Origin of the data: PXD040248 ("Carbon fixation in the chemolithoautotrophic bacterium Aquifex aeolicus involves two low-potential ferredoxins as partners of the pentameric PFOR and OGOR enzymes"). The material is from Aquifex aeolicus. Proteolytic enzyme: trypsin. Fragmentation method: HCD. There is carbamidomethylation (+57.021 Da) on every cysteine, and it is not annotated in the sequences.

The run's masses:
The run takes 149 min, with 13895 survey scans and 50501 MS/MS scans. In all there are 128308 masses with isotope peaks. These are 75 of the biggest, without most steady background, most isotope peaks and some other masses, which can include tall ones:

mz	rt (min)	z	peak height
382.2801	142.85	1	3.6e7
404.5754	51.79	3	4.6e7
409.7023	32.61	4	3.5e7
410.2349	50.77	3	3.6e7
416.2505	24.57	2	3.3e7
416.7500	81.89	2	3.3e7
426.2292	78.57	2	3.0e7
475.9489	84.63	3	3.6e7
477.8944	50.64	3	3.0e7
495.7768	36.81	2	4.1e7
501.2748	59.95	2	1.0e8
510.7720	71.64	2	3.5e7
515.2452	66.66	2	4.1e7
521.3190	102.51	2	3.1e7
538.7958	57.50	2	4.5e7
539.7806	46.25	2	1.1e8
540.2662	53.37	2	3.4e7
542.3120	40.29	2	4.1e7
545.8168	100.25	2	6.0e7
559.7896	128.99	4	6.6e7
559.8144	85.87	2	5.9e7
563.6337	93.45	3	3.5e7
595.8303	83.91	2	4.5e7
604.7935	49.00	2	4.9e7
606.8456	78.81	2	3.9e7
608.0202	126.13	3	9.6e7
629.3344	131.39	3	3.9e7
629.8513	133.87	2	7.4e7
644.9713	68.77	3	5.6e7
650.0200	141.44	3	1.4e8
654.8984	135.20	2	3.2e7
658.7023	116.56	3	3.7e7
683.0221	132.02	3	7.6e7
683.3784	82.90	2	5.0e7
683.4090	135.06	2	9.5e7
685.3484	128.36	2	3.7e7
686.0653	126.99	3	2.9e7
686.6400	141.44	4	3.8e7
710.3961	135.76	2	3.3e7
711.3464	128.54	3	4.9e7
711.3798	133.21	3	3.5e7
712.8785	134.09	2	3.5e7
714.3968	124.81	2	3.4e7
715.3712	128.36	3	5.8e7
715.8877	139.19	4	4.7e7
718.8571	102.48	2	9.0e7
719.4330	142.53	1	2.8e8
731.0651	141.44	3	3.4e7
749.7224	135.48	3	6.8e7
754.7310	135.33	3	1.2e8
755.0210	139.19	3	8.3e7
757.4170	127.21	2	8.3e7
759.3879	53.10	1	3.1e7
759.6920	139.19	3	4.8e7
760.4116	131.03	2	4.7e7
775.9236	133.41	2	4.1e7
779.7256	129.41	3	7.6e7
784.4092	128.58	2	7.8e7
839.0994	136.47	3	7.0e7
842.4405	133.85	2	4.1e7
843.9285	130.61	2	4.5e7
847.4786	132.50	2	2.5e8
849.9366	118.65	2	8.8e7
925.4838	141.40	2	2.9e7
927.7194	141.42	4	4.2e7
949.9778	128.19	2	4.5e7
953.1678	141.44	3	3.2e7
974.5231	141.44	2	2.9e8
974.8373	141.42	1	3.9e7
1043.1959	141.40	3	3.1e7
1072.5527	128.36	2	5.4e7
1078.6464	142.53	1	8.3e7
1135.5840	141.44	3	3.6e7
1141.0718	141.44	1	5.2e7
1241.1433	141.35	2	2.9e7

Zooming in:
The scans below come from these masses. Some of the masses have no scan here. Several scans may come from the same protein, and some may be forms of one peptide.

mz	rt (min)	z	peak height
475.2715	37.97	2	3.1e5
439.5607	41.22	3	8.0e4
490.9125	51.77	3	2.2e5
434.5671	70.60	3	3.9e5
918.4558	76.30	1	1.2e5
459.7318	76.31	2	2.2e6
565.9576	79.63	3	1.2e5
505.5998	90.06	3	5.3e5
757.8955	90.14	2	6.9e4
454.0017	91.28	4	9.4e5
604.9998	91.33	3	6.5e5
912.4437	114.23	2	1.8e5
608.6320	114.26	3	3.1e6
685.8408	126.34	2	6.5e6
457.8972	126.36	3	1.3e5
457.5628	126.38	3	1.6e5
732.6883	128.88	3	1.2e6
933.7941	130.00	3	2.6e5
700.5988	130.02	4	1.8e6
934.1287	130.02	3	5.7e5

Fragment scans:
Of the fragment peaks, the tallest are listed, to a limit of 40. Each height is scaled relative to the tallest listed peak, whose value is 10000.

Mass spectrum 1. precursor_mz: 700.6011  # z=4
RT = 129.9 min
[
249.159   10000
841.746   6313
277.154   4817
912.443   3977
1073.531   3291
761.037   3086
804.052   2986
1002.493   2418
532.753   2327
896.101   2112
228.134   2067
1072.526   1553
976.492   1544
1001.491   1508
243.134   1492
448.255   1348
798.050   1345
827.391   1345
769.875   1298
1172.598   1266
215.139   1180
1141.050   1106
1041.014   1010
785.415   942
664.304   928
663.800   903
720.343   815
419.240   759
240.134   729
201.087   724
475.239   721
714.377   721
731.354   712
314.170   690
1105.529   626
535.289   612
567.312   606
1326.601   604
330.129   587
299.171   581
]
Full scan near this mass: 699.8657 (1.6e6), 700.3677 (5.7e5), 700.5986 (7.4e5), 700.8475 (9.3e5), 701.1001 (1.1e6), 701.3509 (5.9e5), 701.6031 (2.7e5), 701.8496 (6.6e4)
Peak annotations: 201.087 is EA internal, 215.139 is LE-CO internal, 243.134 is LE internal, 249.159 is a2, 277.154 is b2, 314.170 is LEA internal, 330.129 is EAE internal, 448.255 is y4, 475.239 is y8++, 532.753 is y9++, 535.289 is y5, 663.800 is y11++, 664.304 is y11++ iso1, 720.343 is y12++, 761.037 is y20+++, 769.875 is y13++, 804.052 is y21+++, 827.391 is y14++, 841.746 is y22+++, 896.101 is y23+++, 912.443 is y16++, 976.492 is b8, 1041.014 is y18++, 1105.529 is y19++, 1141.050 is y20++, 1326.601 is y11
Sequence: LYLEAEEKGIDVIFDDREESPGFK (confidence 0.99)

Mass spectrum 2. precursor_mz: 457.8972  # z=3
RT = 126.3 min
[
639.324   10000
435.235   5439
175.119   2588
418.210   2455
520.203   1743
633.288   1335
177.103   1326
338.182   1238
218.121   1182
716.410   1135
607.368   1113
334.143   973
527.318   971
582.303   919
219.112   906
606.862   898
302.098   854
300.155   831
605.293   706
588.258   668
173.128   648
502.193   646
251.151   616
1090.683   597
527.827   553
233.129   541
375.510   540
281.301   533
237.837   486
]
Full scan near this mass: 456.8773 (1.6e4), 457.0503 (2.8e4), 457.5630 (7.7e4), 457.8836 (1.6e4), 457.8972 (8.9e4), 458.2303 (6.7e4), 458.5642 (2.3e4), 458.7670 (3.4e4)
Peak annotations: 175.119 is y1, 218.121 is y3++, 219.112 is b2, 300.155 is ADL internal, 302.098 is DAD internal, 334.143 is b3, 338.182 is y2, 418.210 is y3-NH3, 435.235 is y3, 502.193 is b5-H2O, 520.203 is b5, 582.303 is y4, 605.293 is a6, 633.288 is b6, 639.324 is y5
Sequence: FADADLVGFPYR isolated at M+1 (confidence 0.99)

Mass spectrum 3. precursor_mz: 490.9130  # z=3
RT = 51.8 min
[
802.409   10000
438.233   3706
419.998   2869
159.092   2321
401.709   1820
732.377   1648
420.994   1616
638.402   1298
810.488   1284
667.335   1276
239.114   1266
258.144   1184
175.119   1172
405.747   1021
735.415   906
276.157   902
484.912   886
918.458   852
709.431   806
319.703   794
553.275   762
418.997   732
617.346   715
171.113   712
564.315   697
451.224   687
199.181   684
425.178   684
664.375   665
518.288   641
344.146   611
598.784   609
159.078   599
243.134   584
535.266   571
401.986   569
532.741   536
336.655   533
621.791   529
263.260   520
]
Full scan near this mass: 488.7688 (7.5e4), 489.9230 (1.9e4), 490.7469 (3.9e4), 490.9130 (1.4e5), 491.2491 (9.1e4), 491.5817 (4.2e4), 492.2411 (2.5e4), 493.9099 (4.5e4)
Peak annotations: 159.092 is W immonium, 239.114 is b2, 258.144 is y2-H2O, 276.157 is y2, 344.146 is DVE internal, 425.178 is b4, 451.224 is y7-NH3++, 484.912 is parent-H2O+++, 518.288 is y4, 532.741 is b9-H2O++, 535.266 is b5-H2O, 553.275 is b5, 617.346 is y5, 667.335 is y11++, 732.377 is y6, 918.458 is y7
Sequence: HTGEKWDVEIEK (confidence 0.99)

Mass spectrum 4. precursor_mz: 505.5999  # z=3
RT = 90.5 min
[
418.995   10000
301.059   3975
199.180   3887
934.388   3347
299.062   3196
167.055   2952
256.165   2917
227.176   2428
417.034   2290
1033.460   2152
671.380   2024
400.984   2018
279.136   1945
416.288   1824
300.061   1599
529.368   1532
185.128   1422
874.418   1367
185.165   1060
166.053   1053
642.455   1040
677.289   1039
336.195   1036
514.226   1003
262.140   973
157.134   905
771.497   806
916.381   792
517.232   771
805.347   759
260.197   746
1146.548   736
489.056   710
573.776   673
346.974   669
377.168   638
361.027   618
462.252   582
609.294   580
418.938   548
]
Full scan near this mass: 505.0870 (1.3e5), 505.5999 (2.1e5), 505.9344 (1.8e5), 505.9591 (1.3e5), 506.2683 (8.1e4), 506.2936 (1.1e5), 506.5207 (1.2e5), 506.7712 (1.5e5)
Peak annotations: 199.180 is a2, 227.176 is b2, 256.165 is LAA internal, 262.140 is y2, 377.168 is y3, 514.226 is y4, 517.232 is y8++, 573.776 is y9++, 609.294 is y10++, 677.289 is y5, 805.347 is y6, 916.381 is y7-H2O, 934.388 is y7, 1033.460 is y8, 1146.548 is y9
Sequence: ILAALVEQYHDDK (confidence 0.99)

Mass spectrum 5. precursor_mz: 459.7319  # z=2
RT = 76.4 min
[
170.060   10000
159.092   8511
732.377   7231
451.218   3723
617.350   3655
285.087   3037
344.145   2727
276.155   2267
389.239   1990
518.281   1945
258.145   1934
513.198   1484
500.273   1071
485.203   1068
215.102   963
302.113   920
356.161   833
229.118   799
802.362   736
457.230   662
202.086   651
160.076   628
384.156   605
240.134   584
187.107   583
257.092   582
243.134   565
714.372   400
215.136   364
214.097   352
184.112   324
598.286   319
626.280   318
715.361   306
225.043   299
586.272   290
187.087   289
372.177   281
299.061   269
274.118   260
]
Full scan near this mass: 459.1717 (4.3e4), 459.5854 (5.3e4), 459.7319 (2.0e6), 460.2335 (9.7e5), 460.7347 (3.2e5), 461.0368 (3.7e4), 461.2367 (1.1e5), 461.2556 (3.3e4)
Compared with scan 3, the neutral mass is about 552.27 Da lighter. The peaks in common include scan 3's y2, y4, y5 and y6.
Peak annotations: 159.092 is W immonium, 187.107 is DV-CO internal, 215.102 is DV internal, 229.118 is VE internal, 243.134 is EI internal, 258.145 is y2-H2O, 274.118 is a2, 276.155 is y2, 302.113 is b2, 344.145 is DVE internal, 372.177 is EIE internal, 389.239 is y3, 451.218 is parent-NH3++, 457.230 is DVEI internal, 500.273 is y4-H2O, 518.281 is y4, 617.350 is y5, 714.372 is y6-H2O, 732.377 is y6
Sequence: WDVEIEK (confidence 0.99)

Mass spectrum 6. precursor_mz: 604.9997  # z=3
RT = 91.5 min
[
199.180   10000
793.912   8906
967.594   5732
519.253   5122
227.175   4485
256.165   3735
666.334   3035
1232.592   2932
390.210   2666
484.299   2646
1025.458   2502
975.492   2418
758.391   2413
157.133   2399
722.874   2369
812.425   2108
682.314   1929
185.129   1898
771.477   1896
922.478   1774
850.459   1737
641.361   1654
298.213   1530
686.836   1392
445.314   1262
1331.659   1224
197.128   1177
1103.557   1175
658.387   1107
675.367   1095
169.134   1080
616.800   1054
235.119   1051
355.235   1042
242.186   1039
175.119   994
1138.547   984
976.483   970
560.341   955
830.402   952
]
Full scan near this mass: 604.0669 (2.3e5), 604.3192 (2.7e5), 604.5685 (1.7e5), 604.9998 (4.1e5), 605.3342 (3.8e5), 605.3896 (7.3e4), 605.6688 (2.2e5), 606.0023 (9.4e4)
Compared with scan 4, the neutral mass is about 298.20 Da heavier. Shared peaks include scan 4's b2. Shifted by that mass: that scan's y2 to 560.341 (y5 here), y3 to 675.367 (y6 here), y4 to 812.425 (y7 here), y5 to 975.492 (y8 here), y6 to 1103.557 (y9 here).
Peak annotations: 199.180 is a2, 227.175 is b2, 242.186 is y2-H2O, 256.165 is LAA internal, 298.213 is b3, 355.235 is AALV internal, 445.314 is y4, 560.341 is y5, 616.800 is y10++, 666.334 is y11++, 675.367 is y6, 722.874 is y12++, 758.391 is y13++, 793.912 is y14++, 812.425 is y7, 850.459 is y15++, 975.492 is y8, 1103.557 is y9, 1232.592 is y10, 1331.659 is y11
Sequence: ILAALVEQYHDDKGIK (confidence 0.99)
Further peaks fit a co-eluting peptide: LADKVNISLSPHIGANTYESQR/4 at m/z 604.07, with 175.119 is y1, 185.129 is b2, 390.210 is y3, 519.253 is y4, 641.361 is b6, 682.314 is y5, 1138.547 is y10

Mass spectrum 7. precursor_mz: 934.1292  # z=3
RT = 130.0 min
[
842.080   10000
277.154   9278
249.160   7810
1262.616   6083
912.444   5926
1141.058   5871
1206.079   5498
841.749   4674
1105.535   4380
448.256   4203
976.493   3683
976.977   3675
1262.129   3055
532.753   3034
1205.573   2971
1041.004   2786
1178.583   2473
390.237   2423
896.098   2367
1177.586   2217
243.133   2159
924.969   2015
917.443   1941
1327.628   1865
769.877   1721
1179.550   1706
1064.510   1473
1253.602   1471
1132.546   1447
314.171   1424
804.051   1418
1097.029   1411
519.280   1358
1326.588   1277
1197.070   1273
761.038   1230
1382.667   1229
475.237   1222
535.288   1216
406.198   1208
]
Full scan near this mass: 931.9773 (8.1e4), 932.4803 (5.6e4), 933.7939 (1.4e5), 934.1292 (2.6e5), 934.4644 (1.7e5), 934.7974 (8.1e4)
Peak annotations: 243.133 is LE internal, 249.160 is a2, 277.154 is b2, 314.171 is LEA internal, 390.237 is b3, 406.198 is YLE internal, 448.256 is y4, 475.237 is y8++, 519.280 is b4, 532.753 is y9++, 535.288 is y5, 769.877 is y13++, 804.051 is y21+++, 841.749 is y22+++, 842.080 is y22+++ iso1, 896.098 is y23+++, 912.444 is y16++, 917.443 is b16-NH3++, 976.493 is b8, 1041.004 is y18++, 1064.510 is y9, 1097.029 is y19-NH3++, 1105.535 is y19++, 1132.546 is y20-NH3++, 1141.058 is y20++, 1197.070 is y21-NH3++, 1205.573 is y21++, 1206.079 is y21++ iso1, 1253.602 is b22++, 1262.129 is y22++, 1326.588 is y11
Sequence: LYLEAEEKGIDVIFDDREESPGFK isolated at M+1 (confidence 0.99)

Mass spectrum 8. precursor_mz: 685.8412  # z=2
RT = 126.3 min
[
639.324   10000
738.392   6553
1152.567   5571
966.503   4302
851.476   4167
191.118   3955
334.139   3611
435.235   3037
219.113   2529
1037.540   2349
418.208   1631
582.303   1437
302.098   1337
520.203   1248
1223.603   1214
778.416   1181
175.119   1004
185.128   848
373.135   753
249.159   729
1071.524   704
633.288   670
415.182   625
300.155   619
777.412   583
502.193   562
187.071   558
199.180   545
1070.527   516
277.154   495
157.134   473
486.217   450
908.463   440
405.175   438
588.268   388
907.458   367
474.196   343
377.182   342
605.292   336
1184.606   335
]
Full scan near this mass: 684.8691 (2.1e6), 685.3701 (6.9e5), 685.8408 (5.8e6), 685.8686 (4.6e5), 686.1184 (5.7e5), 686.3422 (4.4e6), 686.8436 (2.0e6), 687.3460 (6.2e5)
Peak annotations: 175.119 is y1, 187.071 is AD internal, 191.118 is a2, 219.113 is b2, 300.155 is ADL internal, 302.098 is DAD internal, 334.139 is b3, 373.135 is ADAD internal, 377.182 is a4, 405.175 is b4, 415.182 is DADL internal, 418.208 is y3-NH3, 435.235 is y3, 502.193 is b5-H2O, 520.203 is b5, 582.303 is y4, 605.292 is a6, 633.288 is b6, 639.324 is y5, 738.392 is y6, 851.476 is y7, 966.503 is y8, 1037.540 is y9, 1152.567 is y10, 1223.603 is y11
Sequence: FADADLVGFPYR (confidence 0.99)

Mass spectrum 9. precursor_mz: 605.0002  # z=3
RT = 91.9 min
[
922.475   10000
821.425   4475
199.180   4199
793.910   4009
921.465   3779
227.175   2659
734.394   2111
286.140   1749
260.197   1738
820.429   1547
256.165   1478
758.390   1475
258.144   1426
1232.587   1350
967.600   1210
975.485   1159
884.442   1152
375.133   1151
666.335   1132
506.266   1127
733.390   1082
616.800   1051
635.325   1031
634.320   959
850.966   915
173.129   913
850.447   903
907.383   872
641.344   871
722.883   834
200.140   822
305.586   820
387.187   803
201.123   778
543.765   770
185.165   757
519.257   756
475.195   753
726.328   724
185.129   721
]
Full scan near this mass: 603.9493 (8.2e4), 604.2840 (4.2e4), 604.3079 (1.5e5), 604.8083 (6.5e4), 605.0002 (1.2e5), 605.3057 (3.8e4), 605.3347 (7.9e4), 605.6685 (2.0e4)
The same precursor as scan 6 and at about the same time. Recurring here: scan 6's y8, y10, y10++, y11++, y12++, y13++, y14++ and y15++.
Peak annotations: 199.180 is a2, 227.175 is b2, 256.165 is LAA internal, 260.197 is y2, 543.765 is y9-NH3++, 616.800 is y10++, 666.335 is y11++, 722.883 is y12++, 758.390 is y13++, 793.910 is y14++, 850.447 is y15++, 975.485 is y8, 1232.587 is y10
Sequence: ILAALVEQYHDDKGIK (confidence 0.99)
Further peaks fit a co-eluting peptide: DGITSVQMDIK/2 at m/z 603.81, with 286.140 is b3, 387.187 is b4, 506.266 is y4, 634.320 is y5, 733.390 is y6, 921.465 is y8

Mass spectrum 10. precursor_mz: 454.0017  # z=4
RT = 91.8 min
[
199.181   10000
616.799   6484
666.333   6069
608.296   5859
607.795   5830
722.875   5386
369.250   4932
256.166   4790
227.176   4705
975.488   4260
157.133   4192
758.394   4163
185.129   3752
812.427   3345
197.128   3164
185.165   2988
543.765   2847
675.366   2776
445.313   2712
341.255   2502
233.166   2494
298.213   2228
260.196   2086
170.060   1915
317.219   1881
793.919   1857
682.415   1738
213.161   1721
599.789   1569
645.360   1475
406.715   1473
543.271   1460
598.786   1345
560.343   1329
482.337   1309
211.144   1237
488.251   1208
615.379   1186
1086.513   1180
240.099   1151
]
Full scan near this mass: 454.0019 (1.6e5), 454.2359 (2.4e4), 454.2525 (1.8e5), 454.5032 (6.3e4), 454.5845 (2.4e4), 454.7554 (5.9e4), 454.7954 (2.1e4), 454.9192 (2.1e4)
Same neutral mass as scan 6, at another charge and at about the same time. The peaks in common include that scan's y6, y7, y8, y10++, y11++, y12++, y13++ and y14++.
Peak annotations: 157.133 is LA-CO internal, 185.129 is LA internal, 185.165 is LV-CO internal, 199.181 is a2, 213.161 is LV internal, 227.176 is b2, 256.166 is LAA internal, 260.196 is y2, 298.213 is b3, 317.219 is y3, 341.255 is a4, 369.250 is b4, 406.715 is y7++, 445.313 is y4, 482.337 is b5, 488.251 is y8++, 543.271 is y9-H2O++, 543.765 is y9-NH3++, 560.343 is y5, 607.795 is y10-H2O++, 608.296 is y10-H2O++ iso1, 616.799 is y10++, 666.333 is y11++, 675.366 is y6, 722.875 is y12++, 758.394 is y13++, 793.919 is y14++, 812.427 is y7, 975.488 is y8, 1086.513 is y9-NH3
Sequence: ILAALVEQYHDDKGIK (confidence 0.99)

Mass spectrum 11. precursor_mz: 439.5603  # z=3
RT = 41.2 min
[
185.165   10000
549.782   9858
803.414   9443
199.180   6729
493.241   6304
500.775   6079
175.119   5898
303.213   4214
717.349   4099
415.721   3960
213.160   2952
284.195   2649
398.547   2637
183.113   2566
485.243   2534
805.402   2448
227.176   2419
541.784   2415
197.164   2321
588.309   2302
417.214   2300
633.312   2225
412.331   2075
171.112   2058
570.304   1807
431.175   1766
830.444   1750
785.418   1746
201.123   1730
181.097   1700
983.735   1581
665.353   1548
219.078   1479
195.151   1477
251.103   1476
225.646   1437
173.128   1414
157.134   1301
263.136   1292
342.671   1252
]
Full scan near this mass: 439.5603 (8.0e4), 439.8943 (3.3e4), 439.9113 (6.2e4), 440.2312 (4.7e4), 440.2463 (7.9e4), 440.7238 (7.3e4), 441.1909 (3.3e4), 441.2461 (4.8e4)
Peak annotations: nothing assigned
Sequence: none found

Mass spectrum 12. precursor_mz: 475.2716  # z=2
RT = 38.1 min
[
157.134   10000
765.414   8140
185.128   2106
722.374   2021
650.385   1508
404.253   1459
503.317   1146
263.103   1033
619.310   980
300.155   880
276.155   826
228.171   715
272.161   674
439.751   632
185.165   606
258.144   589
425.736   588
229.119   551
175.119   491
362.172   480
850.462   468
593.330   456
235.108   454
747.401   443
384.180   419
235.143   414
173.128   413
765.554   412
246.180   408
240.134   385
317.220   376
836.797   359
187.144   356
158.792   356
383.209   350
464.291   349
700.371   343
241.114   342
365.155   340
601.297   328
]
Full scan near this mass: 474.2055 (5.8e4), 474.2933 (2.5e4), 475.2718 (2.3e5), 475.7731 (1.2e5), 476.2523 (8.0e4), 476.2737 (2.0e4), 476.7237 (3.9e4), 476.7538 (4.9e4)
Peak annotations: 157.134 is a2, 185.128 is b2, 229.119 is ID internal, 235.108 is DF-CO internal, 258.144 is y2-H2O, 263.103 is DF internal, 272.161 is a3, 276.155 is y2, 300.155 is b3, 362.172 is DFV internal, 383.209 is y6++, 404.253 is y3, 439.751 is y7++, 503.317 is y4, 650.385 is y5, 747.401 is y6-H2O, 765.414 is y6
Sequence: AIDFVKEK (confidence 0.99)
Further peaks fit a co-eluting peptide: VKEEFGLK/2 at m/z 475.27, with 228.171 is b2, 317.220 is y3, 593.330 is y5, 722.374 is y6, 850.462 is y7

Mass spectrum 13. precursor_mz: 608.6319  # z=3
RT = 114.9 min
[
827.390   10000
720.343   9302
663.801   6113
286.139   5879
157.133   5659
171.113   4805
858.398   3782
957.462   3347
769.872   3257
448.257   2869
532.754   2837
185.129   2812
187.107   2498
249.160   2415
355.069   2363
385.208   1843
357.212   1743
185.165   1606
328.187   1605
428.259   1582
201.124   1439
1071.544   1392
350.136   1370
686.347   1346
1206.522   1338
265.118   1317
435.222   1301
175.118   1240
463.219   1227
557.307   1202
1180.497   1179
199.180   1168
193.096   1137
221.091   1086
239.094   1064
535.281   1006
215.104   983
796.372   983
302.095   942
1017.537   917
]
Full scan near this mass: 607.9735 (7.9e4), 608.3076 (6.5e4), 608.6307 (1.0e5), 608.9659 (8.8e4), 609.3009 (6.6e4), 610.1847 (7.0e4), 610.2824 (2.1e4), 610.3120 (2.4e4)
Relative to scan 1, the neutral mass is about 975.50 Da lighter. Shared peaks include scan 1's y4, y9++, y11++, y12++, y13++ and y14++.
Peak annotations: 171.113 is b2, 187.107 is DV-CO internal, 215.104 is DV internal, 286.139 is b3, 328.187 is IDV internal, 357.212 is a4, 385.208 is b4, 448.257 is y4, 532.754 is y9++, 663.801 is y11++, 720.343 is y12++, 769.872 is y13++, 827.390 is y14++
Sequence: GIDVIFDDREESPGFK (confidence 0.90)

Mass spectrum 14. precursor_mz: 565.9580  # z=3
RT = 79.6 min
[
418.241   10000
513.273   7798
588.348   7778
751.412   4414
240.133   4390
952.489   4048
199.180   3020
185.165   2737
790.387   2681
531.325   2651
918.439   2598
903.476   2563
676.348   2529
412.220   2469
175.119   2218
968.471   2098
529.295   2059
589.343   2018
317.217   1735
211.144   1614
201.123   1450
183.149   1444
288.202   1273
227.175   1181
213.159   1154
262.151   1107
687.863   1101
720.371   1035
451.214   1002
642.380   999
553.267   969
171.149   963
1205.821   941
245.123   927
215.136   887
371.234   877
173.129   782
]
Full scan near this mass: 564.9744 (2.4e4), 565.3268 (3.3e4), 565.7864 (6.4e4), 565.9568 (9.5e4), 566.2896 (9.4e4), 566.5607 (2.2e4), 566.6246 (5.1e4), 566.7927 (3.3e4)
Peak annotations: 175.119 is y1, 240.133 is b2-H2O, 245.123 is y2-NH3, 262.151 is y2, 418.241 is y4, 531.325 is y5, 588.348 is y6, 751.412 is y7, 968.471 is y9
Sequence: EKPIIM[Oxidation]GCYGIGVSR (confidence 0.99)

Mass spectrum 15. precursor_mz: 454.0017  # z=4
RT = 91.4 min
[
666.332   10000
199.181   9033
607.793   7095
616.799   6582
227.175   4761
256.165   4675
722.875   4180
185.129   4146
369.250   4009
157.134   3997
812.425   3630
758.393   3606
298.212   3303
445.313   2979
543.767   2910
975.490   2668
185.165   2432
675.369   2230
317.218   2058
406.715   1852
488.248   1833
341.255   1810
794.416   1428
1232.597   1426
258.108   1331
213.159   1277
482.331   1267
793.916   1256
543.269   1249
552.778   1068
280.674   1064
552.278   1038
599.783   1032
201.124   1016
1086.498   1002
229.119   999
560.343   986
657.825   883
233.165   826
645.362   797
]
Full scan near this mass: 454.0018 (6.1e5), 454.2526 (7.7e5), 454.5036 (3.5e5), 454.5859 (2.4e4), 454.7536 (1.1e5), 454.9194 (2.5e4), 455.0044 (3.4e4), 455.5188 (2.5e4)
Same precursor as scan 10 and at about the same time. The peaks in common include scan 10's y7++, y8, y8++, y10++, y11++, y12++, y13++ and y14++.
Peak annotations: 157.134 is LA-CO internal, 185.129 is LA internal, 185.165 is LV-CO internal, 199.181 is a2, 201.124 is VE-CO internal, 213.159 is LV internal, 227.175 is b2, 229.119 is VE internal, 256.165 is LAA internal, 258.108 is EQ internal, 280.674 is y5++, 298.212 is b3, 317.218 is y3, 341.255 is a4, 369.250 is b4, 406.715 is y7++, 445.313 is y4, 482.331 is b5, 488.248 is y8++, 543.269 is y9-H2O++, 543.767 is y9-NH3++, 552.278 is y9++, 552.778 is y9++ iso1, 560.343 is y5, 607.793 is y10-H2O++, 616.799 is y10++, 657.825 is y11-NH3++, 666.332 is y11++, 675.369 is y6, 722.875 is y12++, 758.393 is y13++, 793.916 is y14++, 794.416 is y7-H2O, 812.425 is y7, 975.490 is y8, 1232.597 is y10
Sequence: ILAALVEQYHDDKGIK (confidence 0.99)

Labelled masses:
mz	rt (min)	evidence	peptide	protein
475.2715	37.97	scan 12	AIDFVKEK	proS
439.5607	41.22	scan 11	no label	-
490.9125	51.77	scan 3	HTGEKWDVEIEK	proS
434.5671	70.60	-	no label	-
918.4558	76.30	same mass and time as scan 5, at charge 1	WDVEIEK	proS
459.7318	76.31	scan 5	WDVEIEK	proS
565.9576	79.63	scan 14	EKPIIM[Oxidation]GCYGIGVSR	proS
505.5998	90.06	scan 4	ILAALVEQYHDDK	proS
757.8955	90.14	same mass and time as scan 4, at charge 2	ILAALVEQYHDDK	proS
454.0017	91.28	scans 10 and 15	ILAALVEQYHDDKGIK	proS
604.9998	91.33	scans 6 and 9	ILAALVEQYHDDKGIK	proS
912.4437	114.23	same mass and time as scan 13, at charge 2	GIDVIFDDREESPGFK	proS
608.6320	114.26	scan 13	GIDVIFDDREESPGFK	proS
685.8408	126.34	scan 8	FADADLVGFPYR	proS
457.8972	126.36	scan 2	FADADLVGFPYR isolated at M+1	proS
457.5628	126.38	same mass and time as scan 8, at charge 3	FADADLVGFPYR	proS
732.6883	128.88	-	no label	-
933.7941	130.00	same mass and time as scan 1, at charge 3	LYLEAEEKGIDVIFDDREESPGFK	proS
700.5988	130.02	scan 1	LYLEAEEKGIDVIFDDREESPGFK	proS
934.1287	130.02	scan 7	LYLEAEEKGIDVIFDDREESPGFK isolated at M+1	proS

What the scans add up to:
- Scans 1, 2, 3, 4, 5, 6, 7, 8, 9, 10, 12, 13, 14 and 15: 9 peptides of Proline--tRNA ligase (proS, O66690). These scans cover residues 433-463, 492-527 and 545-564 of its 570 residues.